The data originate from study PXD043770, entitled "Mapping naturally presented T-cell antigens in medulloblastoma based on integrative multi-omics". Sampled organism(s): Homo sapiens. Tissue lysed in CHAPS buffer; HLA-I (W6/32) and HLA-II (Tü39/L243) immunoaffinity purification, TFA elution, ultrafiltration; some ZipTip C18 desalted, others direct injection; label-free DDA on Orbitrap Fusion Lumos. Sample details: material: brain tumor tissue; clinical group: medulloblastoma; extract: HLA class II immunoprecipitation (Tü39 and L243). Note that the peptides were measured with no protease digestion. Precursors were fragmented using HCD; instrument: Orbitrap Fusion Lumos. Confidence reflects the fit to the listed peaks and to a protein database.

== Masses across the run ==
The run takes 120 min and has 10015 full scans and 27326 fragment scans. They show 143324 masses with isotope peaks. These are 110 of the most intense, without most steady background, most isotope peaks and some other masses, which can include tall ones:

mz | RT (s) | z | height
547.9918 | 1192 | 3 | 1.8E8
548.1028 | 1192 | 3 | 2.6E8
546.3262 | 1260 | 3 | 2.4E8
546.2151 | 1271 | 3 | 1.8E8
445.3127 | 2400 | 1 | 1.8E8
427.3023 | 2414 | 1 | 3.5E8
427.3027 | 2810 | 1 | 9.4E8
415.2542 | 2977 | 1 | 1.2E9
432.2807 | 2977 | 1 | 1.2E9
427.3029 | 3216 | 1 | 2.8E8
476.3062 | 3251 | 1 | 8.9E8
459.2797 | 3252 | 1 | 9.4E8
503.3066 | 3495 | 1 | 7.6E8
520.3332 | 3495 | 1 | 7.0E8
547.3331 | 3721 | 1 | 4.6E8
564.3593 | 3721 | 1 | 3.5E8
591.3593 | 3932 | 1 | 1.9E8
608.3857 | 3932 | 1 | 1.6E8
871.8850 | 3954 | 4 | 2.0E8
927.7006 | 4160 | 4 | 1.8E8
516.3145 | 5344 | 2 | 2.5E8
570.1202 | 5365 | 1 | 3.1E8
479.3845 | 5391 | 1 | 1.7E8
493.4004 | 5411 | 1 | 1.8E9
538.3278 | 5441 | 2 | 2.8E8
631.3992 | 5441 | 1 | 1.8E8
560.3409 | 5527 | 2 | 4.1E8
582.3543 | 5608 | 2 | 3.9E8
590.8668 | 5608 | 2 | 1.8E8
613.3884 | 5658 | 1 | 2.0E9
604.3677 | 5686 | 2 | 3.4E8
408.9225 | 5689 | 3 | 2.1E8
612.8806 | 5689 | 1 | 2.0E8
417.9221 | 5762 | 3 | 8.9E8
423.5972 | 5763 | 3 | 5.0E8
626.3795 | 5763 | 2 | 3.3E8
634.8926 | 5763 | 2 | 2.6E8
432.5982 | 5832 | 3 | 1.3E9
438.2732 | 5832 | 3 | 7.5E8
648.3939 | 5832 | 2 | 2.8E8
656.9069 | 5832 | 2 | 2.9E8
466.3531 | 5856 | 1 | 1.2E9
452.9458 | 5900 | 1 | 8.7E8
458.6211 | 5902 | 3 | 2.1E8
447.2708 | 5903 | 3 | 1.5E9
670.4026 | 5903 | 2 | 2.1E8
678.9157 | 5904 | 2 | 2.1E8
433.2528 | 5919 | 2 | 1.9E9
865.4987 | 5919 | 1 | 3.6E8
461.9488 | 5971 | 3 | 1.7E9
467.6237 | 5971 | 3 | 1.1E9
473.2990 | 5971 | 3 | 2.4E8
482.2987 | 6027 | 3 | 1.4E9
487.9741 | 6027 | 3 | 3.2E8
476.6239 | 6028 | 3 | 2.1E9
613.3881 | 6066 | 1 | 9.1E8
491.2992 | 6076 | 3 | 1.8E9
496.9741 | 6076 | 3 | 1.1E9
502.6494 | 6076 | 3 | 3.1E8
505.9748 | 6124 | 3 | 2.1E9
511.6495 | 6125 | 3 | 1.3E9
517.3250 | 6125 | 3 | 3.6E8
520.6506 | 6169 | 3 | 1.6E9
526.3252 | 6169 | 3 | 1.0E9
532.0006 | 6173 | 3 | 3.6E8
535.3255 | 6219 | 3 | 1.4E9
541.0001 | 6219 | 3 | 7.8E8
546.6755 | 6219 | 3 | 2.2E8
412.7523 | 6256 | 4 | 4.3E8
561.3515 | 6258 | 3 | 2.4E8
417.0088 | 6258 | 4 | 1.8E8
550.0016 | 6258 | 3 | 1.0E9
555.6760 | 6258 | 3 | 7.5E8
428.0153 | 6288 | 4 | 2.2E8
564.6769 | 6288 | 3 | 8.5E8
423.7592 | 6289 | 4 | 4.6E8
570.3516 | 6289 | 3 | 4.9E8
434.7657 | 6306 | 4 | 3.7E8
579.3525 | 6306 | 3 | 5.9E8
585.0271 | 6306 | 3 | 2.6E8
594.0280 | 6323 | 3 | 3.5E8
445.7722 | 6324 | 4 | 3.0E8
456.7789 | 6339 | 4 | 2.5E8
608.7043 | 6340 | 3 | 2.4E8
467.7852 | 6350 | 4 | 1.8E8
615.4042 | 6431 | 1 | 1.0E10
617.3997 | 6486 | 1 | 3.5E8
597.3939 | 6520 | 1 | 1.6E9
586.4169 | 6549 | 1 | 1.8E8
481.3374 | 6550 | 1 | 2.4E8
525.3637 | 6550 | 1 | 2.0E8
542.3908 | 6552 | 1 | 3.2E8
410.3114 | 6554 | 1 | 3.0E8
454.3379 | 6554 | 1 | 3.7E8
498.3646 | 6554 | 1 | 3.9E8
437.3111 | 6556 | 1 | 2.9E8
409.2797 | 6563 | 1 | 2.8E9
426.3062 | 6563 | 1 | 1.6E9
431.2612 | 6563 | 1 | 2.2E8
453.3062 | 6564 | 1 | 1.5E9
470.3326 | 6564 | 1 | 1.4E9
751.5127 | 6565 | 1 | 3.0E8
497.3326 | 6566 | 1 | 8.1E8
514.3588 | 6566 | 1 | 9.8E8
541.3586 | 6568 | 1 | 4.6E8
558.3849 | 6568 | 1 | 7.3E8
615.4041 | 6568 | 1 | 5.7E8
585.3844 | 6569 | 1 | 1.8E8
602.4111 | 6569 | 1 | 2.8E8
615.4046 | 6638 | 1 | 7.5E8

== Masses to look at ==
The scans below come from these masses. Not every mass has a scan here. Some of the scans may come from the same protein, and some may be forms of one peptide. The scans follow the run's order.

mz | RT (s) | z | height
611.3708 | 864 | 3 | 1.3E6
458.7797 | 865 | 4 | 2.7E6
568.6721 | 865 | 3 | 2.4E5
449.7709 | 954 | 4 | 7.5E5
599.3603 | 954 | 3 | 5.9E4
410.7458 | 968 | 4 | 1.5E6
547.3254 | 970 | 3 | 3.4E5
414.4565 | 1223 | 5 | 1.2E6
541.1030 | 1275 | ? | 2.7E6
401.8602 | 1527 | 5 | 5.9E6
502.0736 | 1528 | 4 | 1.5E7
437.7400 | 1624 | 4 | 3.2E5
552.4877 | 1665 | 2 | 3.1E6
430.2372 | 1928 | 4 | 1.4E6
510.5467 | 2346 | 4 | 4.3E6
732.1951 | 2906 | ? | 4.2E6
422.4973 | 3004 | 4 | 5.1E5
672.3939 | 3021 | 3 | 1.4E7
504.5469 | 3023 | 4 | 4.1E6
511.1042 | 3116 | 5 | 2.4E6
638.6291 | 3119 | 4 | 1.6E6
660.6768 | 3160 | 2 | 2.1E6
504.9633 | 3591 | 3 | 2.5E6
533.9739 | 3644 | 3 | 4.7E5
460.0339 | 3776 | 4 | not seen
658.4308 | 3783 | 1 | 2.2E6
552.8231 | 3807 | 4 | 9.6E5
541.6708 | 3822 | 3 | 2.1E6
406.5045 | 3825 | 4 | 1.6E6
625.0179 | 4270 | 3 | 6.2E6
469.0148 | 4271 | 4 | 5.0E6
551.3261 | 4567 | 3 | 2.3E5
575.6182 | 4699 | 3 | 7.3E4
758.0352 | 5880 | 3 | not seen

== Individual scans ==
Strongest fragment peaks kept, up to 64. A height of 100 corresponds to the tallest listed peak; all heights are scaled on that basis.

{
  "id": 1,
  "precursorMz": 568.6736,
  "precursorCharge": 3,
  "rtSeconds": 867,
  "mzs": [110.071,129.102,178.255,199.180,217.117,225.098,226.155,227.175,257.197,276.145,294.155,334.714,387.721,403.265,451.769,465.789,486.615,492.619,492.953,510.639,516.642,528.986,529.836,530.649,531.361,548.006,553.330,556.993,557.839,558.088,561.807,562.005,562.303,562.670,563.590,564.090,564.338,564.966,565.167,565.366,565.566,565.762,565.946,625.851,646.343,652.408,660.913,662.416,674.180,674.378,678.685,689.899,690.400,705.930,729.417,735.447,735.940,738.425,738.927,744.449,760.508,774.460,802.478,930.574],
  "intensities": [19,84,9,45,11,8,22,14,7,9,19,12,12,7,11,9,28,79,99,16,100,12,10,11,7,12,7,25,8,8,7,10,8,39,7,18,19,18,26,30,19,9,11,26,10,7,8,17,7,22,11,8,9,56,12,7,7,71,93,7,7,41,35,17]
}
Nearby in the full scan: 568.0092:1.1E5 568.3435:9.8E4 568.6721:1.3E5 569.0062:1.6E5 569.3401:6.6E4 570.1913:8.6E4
Marked peaks:
217.117	y2
674.378	y6
802.478	y7
930.574	y8
465.789	y8++
529.836	y9++
662.416	y11++
705.930	y12++
774.460	y13++
516.642	y13+++
294.155	b3
646.343	b6
387.721	b7++
451.769	b8++
744.449	b13++
276.145	b3-H2O
735.447	b13-H2O++
735.940	b13-NH3++
129.102	a2
562.670	prec-H2O+++
110.071	H immonium
Match: GVHSHKKKKIRTSPT
Confidence: 0.99
Other contenders: none

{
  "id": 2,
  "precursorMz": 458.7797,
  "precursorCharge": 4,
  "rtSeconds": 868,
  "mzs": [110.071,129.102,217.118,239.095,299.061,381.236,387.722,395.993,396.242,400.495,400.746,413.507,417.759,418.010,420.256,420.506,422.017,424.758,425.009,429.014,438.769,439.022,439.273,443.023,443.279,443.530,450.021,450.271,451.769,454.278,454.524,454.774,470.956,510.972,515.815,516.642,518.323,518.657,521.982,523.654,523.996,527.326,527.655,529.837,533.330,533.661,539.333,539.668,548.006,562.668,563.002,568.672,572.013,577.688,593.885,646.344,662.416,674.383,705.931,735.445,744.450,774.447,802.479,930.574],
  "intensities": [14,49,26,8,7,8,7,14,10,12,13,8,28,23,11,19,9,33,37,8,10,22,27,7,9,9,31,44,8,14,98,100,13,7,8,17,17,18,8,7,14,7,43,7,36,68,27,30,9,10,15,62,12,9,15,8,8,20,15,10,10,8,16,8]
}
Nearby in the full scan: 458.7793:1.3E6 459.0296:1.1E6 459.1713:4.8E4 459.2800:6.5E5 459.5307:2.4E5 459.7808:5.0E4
Compared with scan 1, the neutral mass is about 128.09 Da heavier. Shared peaks include that scan's y2, y6, y7, y8, y9++, y11++, y12++ and y13+++. Moved by the same mass, divided by the ion's charge: scan 1's b7++ to 451.769 (b8++ here), b8++ to 515.815 (b9++ here).
Marked peaks:
217.118	y2
674.383	y6
802.479	y7
930.574	y8
529.837	y9++
593.885	y10++
662.416	y11++
705.931	y12++
470.956	y12+++
516.642	y13+++
568.672	y15+++
646.344	b6
387.722	b7++
451.769	b8++
515.815	b9++
539.333	b14+++
454.278	prec-H2O++++
454.524	prec-NH3++++
110.071	H immonium
454.774	prec-NH3++++ iso1
539.668	b14+++ iso1
Match: KGVHSHKKKKIRTSPT
Confidence: 0.99
Other contenders: none

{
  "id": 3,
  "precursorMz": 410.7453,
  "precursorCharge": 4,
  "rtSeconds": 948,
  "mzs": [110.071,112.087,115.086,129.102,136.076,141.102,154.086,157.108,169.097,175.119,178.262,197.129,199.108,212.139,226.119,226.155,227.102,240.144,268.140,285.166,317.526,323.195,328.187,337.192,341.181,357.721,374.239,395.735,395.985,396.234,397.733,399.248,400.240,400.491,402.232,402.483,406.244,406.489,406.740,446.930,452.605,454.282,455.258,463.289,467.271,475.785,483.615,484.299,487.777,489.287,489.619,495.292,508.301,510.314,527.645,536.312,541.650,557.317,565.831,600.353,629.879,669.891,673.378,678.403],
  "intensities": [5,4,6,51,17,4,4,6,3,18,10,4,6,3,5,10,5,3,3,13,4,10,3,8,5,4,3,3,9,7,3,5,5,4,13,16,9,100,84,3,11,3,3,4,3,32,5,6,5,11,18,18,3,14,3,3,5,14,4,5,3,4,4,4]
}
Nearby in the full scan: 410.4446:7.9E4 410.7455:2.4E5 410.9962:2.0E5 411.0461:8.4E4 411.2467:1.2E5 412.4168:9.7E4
Marked peaks:
175.119	y1
357.721	y6++
484.299	y8++
565.831	y9++
629.879	y10++
678.403	y11++
452.605	y11+++
495.292	y12+++
285.166	b2
510.314	b4
673.378	b5
337.192	b5++
489.287	b12+++
157.108	y1-H2O
475.785	y8-NH3++
557.317	y9-NH3++
669.891	y11-NH3++
268.140	b2-NH3
328.187	b5-H2O++
455.258	b7-NH3++
406.244	prec-H2O++++
406.489	prec-NH3++++
141.102	internal AP-CO
169.097	internal AP
226.119	internal QP
226.155	internal PK
112.087	R-NH3 immonium
136.076	Y immonium
406.740	prec-NH3++++ iso1
489.619	b12+++ iso1
Match: RQPKYPRKSAPRR
Confidence: 0.99
Other contenders: none

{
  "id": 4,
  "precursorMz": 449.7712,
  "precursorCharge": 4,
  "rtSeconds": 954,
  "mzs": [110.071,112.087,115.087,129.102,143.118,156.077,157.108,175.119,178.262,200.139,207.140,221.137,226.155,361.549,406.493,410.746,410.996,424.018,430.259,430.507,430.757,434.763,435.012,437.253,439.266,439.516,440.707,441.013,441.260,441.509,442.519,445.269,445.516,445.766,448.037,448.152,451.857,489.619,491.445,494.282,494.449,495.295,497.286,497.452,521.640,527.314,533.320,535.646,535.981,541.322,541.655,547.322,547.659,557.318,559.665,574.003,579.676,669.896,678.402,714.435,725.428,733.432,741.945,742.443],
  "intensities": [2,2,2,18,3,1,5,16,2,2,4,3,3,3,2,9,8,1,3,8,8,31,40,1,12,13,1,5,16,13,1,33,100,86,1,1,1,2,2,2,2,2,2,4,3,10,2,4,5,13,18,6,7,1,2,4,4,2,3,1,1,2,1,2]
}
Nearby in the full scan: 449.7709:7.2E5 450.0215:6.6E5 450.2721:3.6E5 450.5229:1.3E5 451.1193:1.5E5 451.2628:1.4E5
Compared with scan 3, this peptide measures about 156.10 Da heavier. The peaks in common include that scan's y1, y11++ and y12+++. Shifted by that mass, divided by the ion's charge: scan 3's b2 to 441.260 (b3 here), b12+++ to 541.322 (b13+++ here).
Marked peaks:
175.119	y1
714.435	y6
678.402	y11++
742.443	y12++
495.295	y12+++
547.322	y13+++
410.746	y13++++
157.108	b2++
441.260	b3
221.137	b3++
361.549	b8+++
733.432	b12++
541.322	b13+++
557.318	y9-NH3++
669.896	y11-NH3++
445.269	prec-H2O++++
445.516	prec-NH3++++
112.087	R-NH3 immonium
410.996	y13++++ iso1
445.766	prec-NH3++++ iso1
541.655	b13+++ iso1
547.659	y13+++ iso1
Match: RRQPKYPRKSAPRR
Confidence: 0.90
Other contenders: none

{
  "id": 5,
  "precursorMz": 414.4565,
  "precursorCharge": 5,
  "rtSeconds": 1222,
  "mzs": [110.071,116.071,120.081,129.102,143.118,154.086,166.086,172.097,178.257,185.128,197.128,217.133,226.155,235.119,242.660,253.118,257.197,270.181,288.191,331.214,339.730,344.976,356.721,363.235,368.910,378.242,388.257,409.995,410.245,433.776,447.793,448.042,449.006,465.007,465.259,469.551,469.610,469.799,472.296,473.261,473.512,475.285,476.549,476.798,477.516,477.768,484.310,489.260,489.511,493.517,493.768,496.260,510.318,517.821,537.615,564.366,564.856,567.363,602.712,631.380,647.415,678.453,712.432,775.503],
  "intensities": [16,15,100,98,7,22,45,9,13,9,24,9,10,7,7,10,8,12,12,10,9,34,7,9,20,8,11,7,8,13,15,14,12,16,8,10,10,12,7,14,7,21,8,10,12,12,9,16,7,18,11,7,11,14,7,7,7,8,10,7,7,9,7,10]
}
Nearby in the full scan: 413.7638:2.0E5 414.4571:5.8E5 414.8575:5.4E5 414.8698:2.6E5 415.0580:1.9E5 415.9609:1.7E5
Marked peaks:
166.086	y1
253.118	y2
235.119	b2
647.415	b5
775.503	b6
388.257	b6++
510.318	b8++
378.242	b9+++
631.380	b10++
517.821	prec++++
110.071	H immonium
120.081	F immonium
Match: PHRKKKPFIEKKKAVSF
Confidence: 0.99
Other contenders: none

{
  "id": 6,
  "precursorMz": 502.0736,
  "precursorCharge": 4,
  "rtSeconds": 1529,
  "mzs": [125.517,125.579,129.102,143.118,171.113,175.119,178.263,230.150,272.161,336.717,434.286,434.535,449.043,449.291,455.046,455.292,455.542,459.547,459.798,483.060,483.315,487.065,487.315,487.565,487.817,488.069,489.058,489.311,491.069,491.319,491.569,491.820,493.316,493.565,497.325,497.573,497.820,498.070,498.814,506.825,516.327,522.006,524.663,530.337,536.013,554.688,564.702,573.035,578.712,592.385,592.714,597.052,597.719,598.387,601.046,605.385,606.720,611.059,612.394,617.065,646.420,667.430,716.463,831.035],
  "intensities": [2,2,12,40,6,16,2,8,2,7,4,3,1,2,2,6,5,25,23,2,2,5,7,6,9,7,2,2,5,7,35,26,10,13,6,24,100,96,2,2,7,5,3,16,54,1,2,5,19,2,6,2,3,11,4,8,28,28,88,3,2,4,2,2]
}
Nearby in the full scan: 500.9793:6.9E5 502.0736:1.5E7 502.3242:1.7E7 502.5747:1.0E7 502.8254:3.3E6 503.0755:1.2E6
Marked peaks:
175.119	y1
516.327	y5
336.717	y6++
506.825	y9++
536.013	y14+++
578.712	y15+++
434.286	y15++++
612.394	y16+++
459.547	y16++++
487.817	y17++++
171.113	b2
272.161	b3
497.325	b9++
667.430	b12++
611.059	b17+++
143.118	a2
497.573	prec-H2O++++
497.820	prec-NH3++++
230.150	internal TK
434.535	y15++++ iso1
459.798	y16++++ iso1
488.069	y17++++ iso1
498.070	prec-NH3++++ iso1
Match: GITKPAIRRLARRGGVKR
Confidence: 0.90
Other contenders: none

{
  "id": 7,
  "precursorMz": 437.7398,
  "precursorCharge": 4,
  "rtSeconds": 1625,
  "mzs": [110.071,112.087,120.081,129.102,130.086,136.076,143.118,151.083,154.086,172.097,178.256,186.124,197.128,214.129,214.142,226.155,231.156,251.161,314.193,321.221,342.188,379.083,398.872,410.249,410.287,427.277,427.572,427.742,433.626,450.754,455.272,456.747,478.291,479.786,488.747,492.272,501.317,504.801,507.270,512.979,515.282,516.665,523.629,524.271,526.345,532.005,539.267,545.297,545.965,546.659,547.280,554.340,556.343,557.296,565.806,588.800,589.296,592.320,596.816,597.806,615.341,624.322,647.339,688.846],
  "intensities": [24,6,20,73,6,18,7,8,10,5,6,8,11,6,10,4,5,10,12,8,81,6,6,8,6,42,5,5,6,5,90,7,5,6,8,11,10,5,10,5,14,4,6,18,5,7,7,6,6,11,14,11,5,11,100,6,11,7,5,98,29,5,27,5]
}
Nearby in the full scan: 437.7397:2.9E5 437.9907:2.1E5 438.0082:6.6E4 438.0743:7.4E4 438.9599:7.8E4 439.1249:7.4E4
Marked peaks:
501.317	y4
251.161	y4++
450.754	y7++
524.271	y8++
597.806	y9++
398.872	y9+++
647.339	y10++
214.129	b2
342.188	b3
455.272	b4
554.340	b5
624.322	b10++
492.272	y8-CH4SO++
565.806	y9-CH4SO++
588.800	y9-H2O++
589.296	y9-NH3++
615.341	y10-CH4SO++
314.193	a3
427.277	a4
526.345	a5
226.155	internal PK
112.087	R-NH3 immonium
120.081	F immonium
Match: RGQIVFM(ox)NREPKRT
Confidence: 0.99
Other contenders: none

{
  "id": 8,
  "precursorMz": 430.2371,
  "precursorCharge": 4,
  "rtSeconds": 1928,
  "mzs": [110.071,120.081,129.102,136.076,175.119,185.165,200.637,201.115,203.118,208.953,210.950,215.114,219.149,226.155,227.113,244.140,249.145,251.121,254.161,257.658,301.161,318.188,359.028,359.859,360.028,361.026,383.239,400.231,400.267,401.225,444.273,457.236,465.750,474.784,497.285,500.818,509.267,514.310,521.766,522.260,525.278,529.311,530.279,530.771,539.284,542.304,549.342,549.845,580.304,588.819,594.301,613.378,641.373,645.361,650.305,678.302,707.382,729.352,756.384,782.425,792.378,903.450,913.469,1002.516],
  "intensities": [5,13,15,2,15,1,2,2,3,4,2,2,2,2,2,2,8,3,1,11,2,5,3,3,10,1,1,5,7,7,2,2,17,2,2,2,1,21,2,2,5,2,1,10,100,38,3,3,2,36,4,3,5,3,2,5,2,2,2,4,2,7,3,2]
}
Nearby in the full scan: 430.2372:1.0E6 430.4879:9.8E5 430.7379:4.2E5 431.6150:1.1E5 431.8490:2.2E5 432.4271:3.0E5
Marked peaks:
175.119	y1
400.267	y3
200.637	y3++
529.311	y4
400.231	y6++
465.750	y7++
539.284	y8++
359.859	y8+++
588.819	y9++
645.361	y10++
244.140	b2
301.161	b3
215.114	b4++
542.304	b5
641.373	b6
383.239	y3-NH3
782.425	y6-NH3
913.469	y7-NH3
457.236	y7-NH3++
530.279	y8-H2O++
530.771	y8-NH3++
580.304	y9-NH3++
227.113	b2-NH3
525.278	b5-NH3
514.310	a5
613.378	a6
226.155	internal PK
120.081	F immonium
Match: SRGQIVFMNREPKR
Confidence: 0.99
Other contenders: none

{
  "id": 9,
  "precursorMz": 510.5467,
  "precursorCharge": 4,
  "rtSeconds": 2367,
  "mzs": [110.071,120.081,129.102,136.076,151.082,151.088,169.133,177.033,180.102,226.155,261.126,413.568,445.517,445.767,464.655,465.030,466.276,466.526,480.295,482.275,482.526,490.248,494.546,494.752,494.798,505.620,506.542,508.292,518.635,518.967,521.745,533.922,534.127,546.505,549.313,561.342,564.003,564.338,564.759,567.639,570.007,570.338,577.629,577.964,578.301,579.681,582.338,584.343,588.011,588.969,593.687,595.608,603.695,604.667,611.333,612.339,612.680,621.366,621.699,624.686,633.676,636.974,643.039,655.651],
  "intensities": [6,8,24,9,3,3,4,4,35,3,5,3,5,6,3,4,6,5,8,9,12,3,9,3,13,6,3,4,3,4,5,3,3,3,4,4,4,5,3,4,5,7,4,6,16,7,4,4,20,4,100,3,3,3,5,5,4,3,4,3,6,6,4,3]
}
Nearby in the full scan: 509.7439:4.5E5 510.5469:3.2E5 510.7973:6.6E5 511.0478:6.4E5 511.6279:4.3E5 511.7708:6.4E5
Marked peaks: none made
Match: unassigned

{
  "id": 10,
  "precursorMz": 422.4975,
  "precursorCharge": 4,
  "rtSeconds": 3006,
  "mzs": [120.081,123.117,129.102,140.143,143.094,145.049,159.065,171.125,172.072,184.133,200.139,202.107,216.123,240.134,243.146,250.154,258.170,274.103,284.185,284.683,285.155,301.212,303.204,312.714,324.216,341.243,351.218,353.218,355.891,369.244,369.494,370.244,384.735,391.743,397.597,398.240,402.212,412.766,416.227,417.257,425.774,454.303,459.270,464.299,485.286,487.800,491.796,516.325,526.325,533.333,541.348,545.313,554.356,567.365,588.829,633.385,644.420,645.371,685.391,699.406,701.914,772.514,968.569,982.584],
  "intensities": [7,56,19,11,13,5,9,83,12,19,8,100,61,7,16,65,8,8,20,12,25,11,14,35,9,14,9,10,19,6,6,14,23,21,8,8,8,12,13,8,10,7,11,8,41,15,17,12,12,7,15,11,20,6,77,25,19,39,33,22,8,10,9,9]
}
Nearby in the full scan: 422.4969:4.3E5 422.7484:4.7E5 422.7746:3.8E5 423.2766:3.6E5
Marked peaks:
417.257	y4
516.325	y5
644.420	y6
772.514	y7
487.800	y9++
545.313	y10++
588.829	y11++
645.371	y12++
701.914	y13++
285.155	b3
398.240	b4
250.154	y5-NH3++
370.244	a4
274.103	internal SDA
Match: IGNIISDAMKKVGRKG
Confidence: 0.99
Other contenders: none

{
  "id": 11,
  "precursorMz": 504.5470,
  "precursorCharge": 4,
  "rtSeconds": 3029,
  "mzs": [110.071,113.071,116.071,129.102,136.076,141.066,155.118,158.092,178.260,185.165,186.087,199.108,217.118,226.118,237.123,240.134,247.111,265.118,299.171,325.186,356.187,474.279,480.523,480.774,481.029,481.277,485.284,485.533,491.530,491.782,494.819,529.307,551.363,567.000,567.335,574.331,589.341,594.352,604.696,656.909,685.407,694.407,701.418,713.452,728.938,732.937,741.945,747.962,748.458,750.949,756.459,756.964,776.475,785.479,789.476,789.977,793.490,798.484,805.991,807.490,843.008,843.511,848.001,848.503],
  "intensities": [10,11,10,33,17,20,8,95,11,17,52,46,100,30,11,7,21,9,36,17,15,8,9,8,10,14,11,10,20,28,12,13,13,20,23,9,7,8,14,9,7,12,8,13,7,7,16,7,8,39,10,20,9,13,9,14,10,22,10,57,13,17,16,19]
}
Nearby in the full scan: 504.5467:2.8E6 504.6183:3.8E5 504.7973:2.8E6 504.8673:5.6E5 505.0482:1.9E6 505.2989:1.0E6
Marked peaks:
217.118	y2
186.087	b2
299.171	b3
756.459	b13++
805.991	b14++
199.108	y2-H2O
158.092	a2
325.186	internal VPQ
136.076	Y immonium
Match: NALLVRYTKKVPQVSTPT
Confidence: 0.90
Other contenders: none

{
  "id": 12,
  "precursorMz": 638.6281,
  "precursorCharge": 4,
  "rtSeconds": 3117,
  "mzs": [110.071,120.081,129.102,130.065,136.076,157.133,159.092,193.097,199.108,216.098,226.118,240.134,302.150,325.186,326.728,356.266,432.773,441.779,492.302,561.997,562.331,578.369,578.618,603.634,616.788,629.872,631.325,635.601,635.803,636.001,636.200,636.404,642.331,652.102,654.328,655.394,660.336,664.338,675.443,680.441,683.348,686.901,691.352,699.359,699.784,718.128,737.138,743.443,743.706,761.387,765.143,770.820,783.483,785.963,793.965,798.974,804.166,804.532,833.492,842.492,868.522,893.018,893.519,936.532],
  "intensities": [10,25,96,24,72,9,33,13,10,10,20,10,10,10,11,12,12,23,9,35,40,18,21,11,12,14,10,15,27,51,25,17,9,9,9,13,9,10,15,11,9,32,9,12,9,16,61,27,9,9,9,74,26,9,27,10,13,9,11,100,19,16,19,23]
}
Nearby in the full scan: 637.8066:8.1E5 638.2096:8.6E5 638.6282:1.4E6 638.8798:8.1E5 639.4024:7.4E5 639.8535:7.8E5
Marked peaks:
686.901	y13++
743.443	y14++
793.965	y15++
842.492	y16++
561.997	y16+++
893.018	y17++
936.532	y18++
129.102	b2++
356.266	b3
680.441	b6
868.522	b8
833.492	y16-H2O++
325.186	internal VPQ
562.331	y16+++ iso1
893.519	y17++ iso1
Match: KKVPQVSTPTLVEVSRNLGKVGSK
Confidence: 0.90
Other contenders: none

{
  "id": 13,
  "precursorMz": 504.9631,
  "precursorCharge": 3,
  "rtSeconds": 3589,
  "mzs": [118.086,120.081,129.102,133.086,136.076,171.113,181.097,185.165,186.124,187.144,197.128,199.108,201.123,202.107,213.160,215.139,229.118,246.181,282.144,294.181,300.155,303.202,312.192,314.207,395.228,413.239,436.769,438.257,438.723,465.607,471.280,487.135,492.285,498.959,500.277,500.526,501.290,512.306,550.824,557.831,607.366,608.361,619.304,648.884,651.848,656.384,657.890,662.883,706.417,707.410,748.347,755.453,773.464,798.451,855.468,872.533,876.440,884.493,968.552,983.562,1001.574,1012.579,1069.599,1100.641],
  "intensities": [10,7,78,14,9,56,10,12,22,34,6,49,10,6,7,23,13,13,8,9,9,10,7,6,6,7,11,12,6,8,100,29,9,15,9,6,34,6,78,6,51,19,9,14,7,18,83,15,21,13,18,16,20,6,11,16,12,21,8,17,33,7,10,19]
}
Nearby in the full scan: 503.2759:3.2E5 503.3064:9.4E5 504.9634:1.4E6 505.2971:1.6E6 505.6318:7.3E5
Marked peaks:
118.086	y1
246.181	y2
303.202	y3
773.464	y7
872.533	y8
436.769	y8++
1001.574	y9
501.290	y9++
1100.641	y10
550.824	y10++
607.366	y11++
657.890	y12++
706.417	y13++
471.280	y13+++
199.108	b2
300.155	b3
413.239	b4
512.306	b5
755.453	y7-H2O
648.884	y12-H2O++
181.097	b2-H2O
282.144	b3-H2O
395.228	b4-H2O
171.113	a2
498.959	prec-H2O+++
185.165	internal LV-CO
186.124	internal GK
187.144	internal TL-CO
197.128	internal TL-H2O
201.123	internal VE-CO
213.160	internal LV
215.139	internal TL
229.118	internal VE
294.181	internal PTL-H2O
312.192	internal PTL
314.207	internal TLV
Match: TPTLVEVSRNLGKV
Confidence: 0.99
Other contenders: none

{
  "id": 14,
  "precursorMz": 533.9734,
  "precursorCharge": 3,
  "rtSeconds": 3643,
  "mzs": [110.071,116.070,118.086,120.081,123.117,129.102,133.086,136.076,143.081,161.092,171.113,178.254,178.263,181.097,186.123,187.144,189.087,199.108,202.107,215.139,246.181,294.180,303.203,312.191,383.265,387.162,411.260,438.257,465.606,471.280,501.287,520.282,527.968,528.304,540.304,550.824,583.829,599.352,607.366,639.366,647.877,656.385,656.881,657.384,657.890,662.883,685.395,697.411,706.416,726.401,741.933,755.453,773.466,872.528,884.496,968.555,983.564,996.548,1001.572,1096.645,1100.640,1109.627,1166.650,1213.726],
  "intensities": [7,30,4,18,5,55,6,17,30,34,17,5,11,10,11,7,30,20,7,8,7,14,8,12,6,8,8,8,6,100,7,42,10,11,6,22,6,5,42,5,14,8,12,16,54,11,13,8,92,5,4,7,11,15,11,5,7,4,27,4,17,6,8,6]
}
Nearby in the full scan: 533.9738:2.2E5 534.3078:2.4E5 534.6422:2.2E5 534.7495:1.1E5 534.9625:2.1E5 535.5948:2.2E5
Relative to scan 13, the neutral mass is about 87.03 Da heavier. The peaks in common include that scan's y9, y9++, y10, y10++, y11++, y12++, y13++ and y13+++.
Marked peaks:
118.086	y1
246.181	y2
303.203	y3
773.466	y7
872.528	y8
1001.572	y9
501.287	y9++
1100.640	y10
550.824	y10++
1213.726	y11
607.366	y11++
657.890	y12++
706.416	y13++
471.280	y13+++
189.087	b2
755.453	y7-H2O
983.564	y9-H2O
697.411	y13-H2O++
161.092	a2
527.968	prec-H2O+++
171.113	internal LG
181.097	internal TP-H2O
186.123	internal GK
187.144	internal TL-CO
199.108	internal TP
215.139	internal TL
294.180	internal PTL-H2O
312.191	internal PTL
411.260	internal PTLV
540.304	internal PTLVE
639.366	internal PTLVEV
528.304	prec-H2O+++ iso1
Match: STPTLVEVSRNLGKV
Confidence: 0.99
Other contenders: none

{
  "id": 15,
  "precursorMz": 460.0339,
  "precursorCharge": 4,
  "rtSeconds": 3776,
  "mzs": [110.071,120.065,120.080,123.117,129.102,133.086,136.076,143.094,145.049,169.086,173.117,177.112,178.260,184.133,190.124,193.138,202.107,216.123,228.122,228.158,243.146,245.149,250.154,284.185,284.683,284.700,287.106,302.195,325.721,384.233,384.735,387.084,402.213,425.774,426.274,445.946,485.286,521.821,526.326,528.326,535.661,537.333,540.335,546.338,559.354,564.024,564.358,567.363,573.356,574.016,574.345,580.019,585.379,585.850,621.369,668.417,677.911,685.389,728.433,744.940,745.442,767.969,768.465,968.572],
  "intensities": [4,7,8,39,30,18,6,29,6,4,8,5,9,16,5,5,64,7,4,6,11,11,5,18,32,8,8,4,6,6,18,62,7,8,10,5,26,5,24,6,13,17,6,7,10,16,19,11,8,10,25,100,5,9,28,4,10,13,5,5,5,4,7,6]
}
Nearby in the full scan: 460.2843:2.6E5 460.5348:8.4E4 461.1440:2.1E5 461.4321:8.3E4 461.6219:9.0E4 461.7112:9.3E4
Marked peaks:
120.065	y1
521.821	y9++
585.850	y10++
621.369	y11++
677.911	y12++
537.333	y14+++
580.019	y15+++
384.233	b3
535.661	b14+++
573.356	b15+++
Match: VQRVLAQLLRREAALT
Confidence: 0.99
Other contenders: none

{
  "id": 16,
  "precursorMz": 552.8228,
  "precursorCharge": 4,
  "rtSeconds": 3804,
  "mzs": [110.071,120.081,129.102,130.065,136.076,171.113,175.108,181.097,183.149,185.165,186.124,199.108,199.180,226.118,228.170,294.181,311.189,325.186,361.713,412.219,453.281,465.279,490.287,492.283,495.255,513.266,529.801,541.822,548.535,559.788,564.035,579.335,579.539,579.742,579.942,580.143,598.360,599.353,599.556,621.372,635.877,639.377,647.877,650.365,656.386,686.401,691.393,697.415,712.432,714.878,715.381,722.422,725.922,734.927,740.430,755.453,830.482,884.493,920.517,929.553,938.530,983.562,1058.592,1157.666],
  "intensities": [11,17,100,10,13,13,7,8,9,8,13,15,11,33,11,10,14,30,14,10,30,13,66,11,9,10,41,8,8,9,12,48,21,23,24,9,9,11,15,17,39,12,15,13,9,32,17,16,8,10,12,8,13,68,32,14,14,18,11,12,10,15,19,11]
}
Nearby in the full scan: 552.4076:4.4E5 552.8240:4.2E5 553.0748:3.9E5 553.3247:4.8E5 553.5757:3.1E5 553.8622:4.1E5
Marked peaks:
175.108	y2
294.181	y6++
830.482	y8
929.553	y9
465.279	y9++
1058.592	y10
529.801	y10++
1157.666	y11
579.335	y11++
635.877	y12++
686.401	y13++
734.927	y14++
490.287	y14+++
228.170	b2
453.281	b4
639.377	b6
740.430	b7
938.530	b9
725.922	y14-H2O++
621.372	b6-H2O
311.189	b6-H2O++
722.422	b7-H2O
361.713	b7-H2O++
920.517	b9-H2O
712.432	a7
171.113	internal LG
181.097	internal TP-H2O
186.124	internal GK
199.108	internal TP
226.118	internal PQ
325.186	internal VPQ
412.219	internal PQVS
513.266	internal PQVST
Match: KVPQVSTPTLVEVSRNLGKVG
Confidence: 0.99
Other contenders: none

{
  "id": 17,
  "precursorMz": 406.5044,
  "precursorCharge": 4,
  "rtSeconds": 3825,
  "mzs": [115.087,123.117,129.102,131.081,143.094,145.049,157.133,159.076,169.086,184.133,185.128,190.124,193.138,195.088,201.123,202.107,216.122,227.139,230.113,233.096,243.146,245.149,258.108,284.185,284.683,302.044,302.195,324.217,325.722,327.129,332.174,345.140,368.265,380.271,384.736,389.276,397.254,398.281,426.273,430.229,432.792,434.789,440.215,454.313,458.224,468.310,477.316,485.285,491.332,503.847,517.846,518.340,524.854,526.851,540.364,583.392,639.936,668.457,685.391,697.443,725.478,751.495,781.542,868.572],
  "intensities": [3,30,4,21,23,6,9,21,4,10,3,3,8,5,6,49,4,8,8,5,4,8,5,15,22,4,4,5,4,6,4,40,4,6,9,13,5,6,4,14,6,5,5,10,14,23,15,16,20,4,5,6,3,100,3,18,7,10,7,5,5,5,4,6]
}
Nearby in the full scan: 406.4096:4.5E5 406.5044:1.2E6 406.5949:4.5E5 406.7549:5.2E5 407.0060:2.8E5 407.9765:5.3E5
Marked peaks:
868.572	y8
434.789	y8++
491.332	y9++
526.851	y10++
583.392	y11++
639.936	y12++
697.443	y13++
159.076	b2
230.113	b3
345.140	b4
458.224	b5
426.273	y8-NH3++
518.340	y10-NH3++
327.129	b4-H2O
440.215	b5-H2O
131.081	a2
430.229	a5
258.108	internal AAD
Match: SAADIIALARKKGPLV
Confidence: 0.90
Other contenders: none

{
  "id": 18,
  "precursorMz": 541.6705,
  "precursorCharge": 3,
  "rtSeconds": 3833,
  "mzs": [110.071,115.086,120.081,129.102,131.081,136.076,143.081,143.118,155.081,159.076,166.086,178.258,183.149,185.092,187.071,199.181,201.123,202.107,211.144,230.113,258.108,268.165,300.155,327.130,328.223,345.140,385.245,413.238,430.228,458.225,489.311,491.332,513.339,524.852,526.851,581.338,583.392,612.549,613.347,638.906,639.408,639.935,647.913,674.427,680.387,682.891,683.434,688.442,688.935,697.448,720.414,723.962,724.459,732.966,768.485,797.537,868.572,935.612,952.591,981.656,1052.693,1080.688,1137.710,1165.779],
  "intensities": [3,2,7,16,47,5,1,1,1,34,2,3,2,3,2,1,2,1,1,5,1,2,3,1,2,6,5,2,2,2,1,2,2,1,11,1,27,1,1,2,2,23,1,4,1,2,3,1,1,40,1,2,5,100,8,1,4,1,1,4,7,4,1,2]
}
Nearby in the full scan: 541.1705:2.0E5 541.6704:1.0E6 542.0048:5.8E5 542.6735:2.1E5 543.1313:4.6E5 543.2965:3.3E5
Same neutral mass as scan 17, at another charge and at about the same time. The peaks in common include that scan's b4, b5, y8, y9++, y10++, y11++, y12++ and y13++.
Marked peaks:
328.223	y3
385.245	y4
513.339	y5
797.537	y7
868.572	y8
981.656	y9
491.332	y9++
1052.693	y10
526.851	y10++
1165.779	y11
583.392	y11++
639.935	y12++
697.448	y13++
732.966	y14++
768.485	y15++
159.076	b2
230.113	b3
345.140	b4
458.225	b5
688.442	y13-H2O++
688.935	y13-NH3++
723.962	y14-H2O++
724.459	y14-NH3++
327.130	b4-H2O
131.081	a2
430.228	a5
115.086	internal AA-CO
143.081	internal AA
155.081	internal GP
183.149	internal PL-CO
187.071	internal AD
211.144	internal PL
258.108	internal AAD
268.165	internal GPL
300.155	internal ADI
413.238	internal ADII
Match: SAADIIALARKKGPLV
Confidence: 0.99
Other contenders: none

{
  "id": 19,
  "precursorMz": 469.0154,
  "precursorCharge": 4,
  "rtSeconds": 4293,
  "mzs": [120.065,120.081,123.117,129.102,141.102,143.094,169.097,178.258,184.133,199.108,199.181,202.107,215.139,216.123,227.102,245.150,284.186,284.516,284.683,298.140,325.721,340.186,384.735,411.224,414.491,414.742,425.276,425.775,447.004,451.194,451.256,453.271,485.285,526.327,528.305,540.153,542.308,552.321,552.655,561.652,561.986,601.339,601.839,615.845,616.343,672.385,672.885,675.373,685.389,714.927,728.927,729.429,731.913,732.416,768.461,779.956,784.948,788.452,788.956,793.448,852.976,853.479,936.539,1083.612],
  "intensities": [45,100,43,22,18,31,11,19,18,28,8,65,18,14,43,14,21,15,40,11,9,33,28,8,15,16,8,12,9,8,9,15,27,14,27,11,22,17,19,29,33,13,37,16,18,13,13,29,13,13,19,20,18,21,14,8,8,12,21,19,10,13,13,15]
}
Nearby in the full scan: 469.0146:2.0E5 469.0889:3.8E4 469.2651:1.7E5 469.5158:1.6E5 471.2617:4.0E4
Marked peaks:
120.065	y1
528.305	y9++
601.839	y10++
675.373	y11++
731.913	y12++
788.452	y13++
852.976	y14++
601.339	y15+++
451.256	y15++++
169.097	b2
298.140	b3
411.224	b4
141.102	a2
340.186	internal PEL
453.271	internal PELL
120.081	F immonium
732.416	y12++ iso1
788.956	y13++ iso1
853.479	y14++ iso1
Match: APELLFFAKRYKAAFT
Confidence: 0.99
Other contenders: none

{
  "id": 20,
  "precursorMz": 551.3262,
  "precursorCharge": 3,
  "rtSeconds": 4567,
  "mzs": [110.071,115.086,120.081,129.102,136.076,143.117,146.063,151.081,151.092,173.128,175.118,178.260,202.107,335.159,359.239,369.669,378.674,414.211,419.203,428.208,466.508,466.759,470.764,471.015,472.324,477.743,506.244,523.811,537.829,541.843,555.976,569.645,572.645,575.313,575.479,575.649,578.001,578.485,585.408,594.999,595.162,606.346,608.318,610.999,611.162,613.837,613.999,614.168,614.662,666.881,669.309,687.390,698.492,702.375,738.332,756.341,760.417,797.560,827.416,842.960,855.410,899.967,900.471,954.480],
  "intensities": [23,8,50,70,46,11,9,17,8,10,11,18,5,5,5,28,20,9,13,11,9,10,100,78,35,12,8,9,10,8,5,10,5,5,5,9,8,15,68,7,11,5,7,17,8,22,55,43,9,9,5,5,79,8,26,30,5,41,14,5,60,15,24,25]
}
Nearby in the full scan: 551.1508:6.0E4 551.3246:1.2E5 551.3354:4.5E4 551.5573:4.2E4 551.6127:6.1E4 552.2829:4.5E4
Marked peaks:
359.239	y3
472.324	y4
585.408	y5
698.492	y6
797.560	y7
506.244	b4
669.309	b5
335.159	b5++
756.341	b6
378.674	b6++
855.410	b7
428.208	b7++
954.480	b8
477.743	b8++
738.332	b6-H2O
369.669	b6-H2O++
419.203	b7-H2O++
827.416	a7
110.071	H immonium
136.076	Y immonium
Match: RHPDYSVVLLLRLA
Confidence: 0.99
Other contenders: none

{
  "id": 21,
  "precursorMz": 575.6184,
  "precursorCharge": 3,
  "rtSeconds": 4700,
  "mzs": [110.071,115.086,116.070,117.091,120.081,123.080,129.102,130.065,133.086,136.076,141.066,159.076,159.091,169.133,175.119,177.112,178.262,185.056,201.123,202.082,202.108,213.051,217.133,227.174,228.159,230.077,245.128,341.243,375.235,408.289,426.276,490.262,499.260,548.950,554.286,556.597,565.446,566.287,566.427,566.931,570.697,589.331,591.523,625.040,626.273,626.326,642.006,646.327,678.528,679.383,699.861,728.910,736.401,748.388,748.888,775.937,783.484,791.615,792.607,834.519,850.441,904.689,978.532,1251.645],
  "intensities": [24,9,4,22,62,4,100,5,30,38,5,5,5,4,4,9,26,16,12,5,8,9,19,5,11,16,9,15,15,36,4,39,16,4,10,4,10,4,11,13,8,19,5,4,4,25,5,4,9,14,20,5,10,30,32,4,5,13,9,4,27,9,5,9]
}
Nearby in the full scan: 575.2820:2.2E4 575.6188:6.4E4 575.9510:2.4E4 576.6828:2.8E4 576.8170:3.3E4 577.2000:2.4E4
Marked peaks:
175.119	y1
375.235	y3
490.262	y4
589.331	y5
736.401	y6
850.441	y7
978.532	y8
1251.645	y10
626.326	y10++
699.861	y11++
748.388	y12++
499.260	y12+++
230.077	b2
213.051	b2-NH3
202.082	a2
120.081	F immonium
159.091	W immonium
748.888	y12++ iso1
Match: DNPFSWKNFVDTVR
Confidence: 0.99
Other contenders: none

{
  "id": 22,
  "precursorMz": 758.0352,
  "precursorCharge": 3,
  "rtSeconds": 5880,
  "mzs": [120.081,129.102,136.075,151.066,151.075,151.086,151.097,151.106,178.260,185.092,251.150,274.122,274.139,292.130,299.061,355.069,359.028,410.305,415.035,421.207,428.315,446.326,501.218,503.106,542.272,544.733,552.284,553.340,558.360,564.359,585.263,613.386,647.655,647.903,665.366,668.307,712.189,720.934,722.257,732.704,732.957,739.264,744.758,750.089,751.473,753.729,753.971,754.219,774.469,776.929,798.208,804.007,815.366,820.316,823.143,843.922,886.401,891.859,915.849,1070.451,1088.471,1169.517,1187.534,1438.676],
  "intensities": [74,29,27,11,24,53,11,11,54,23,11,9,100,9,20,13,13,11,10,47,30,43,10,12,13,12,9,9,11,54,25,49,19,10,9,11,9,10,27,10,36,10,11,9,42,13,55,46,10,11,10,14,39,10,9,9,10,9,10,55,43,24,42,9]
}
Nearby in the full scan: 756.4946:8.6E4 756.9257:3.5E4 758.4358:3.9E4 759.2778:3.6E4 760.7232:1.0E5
Marked peaks:
274.139	y3
421.207	y4
251.150	b2
542.272	b4
815.366	b7
886.401	b8
501.218	b9++
1088.471	b10
544.733	b10++
1187.534	b11
668.307	b6-H2O
1070.451	b10-H2O
1169.517	b11-H2O
585.263	b11-H2O++
292.130	internal FSG
120.081	F immonium
136.075	Y immonium
Match: HIYQGSEADSVFSGFLIFPSA
Confidence: 0.90
Other contenders: none

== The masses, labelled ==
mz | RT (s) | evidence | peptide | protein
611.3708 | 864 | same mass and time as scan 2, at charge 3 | KGVHSHKKKKIRTSPT | RPL23A
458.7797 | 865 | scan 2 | KGVHSHKKKKIRTSPT | RPL23A
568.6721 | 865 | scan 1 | GVHSHKKKKIRTSPT | RPL23A
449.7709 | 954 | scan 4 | RRQPKYPRKSAPRR | RPL23A
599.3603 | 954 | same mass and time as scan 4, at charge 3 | RRQPKYPRKSAPRR | RPL23A
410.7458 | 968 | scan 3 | RQPKYPRKSAPRR | RPL23A
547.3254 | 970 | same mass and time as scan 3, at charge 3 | RQPKYPRKSAPRR | RPL23A
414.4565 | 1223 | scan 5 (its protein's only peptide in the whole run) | PHRKKKPFIEKKKAVSF | LTV1 (rests on one peptide)
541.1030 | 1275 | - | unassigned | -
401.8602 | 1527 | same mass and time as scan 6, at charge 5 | GITKPAIRRLARRGGVKR | H4C1
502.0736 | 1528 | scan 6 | GITKPAIRRLARRGGVKR | H4C1
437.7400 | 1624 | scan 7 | RGQIVFM(ox)NREPKRT | C4A (or a close relative)
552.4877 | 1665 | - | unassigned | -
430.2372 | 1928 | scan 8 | SRGQIVFMNREPKR | C4A (or a close relative)
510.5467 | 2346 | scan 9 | unassigned | -
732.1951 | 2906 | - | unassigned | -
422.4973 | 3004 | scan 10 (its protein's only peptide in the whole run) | IGNIISDAMKKVGRKG | HSPD1 (rests on one peptide)
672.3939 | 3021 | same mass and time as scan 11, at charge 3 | NALLVRYTKKVPQVSTPT | ALB
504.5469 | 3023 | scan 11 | NALLVRYTKKVPQVSTPT | ALB
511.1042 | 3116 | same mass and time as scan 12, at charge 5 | KKVPQVSTPTLVEVSRNLGKVGSK | ALB
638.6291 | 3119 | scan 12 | KKVPQVSTPTLVEVSRNLGKVGSK | ALB
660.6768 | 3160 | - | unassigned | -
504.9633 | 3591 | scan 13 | TPTLVEVSRNLGKV | ALB
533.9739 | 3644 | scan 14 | STPTLVEVSRNLGKV | ALB
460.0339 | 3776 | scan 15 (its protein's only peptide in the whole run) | VQRVLAQLLRREAALT | CD93 (rests on one peptide)
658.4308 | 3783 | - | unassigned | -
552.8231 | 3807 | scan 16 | KVPQVSTPTLVEVSRNLGKVG | ALB
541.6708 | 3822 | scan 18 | SAADIIALARKKGPLV | CRMP1
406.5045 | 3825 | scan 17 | SAADIIALARKKGPLV | CRMP1
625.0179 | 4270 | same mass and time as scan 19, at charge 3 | APELLFFAKRYKAAFT | ALB
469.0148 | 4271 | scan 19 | APELLFFAKRYKAAFT | ALB
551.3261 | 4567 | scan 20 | RHPDYSVVLLLRLA | ALB
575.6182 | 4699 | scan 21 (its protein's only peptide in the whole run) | DNPFSWKNFVDTVR | SLC12A7 (rests on one peptide)
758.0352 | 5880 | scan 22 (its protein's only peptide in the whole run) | HIYQGSEADSVFSGFLIFPSA | C1QA (rests on one peptide)

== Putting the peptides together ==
- Scans 1, 2, 3 and 4: 4 peptides of Large ribosomal subunit protein uL23 (RPL23A, P62750). These scans cover residues 30-45 and 55-68 of its 156 residues.
- Scans 7 and 8: 2 peptides of Complement C4-A (C4A, P0C0L4). These scans cover residues 511-525 of its 1744 residues. Each could also come from a close relative.
- Scans 11, 12, 13, 14, 16, 19 and 20: 7 peptides of Albumin (ALB, P02768). These scans cover residues 175-190, 361-374 and 429-460 of its 609 residues.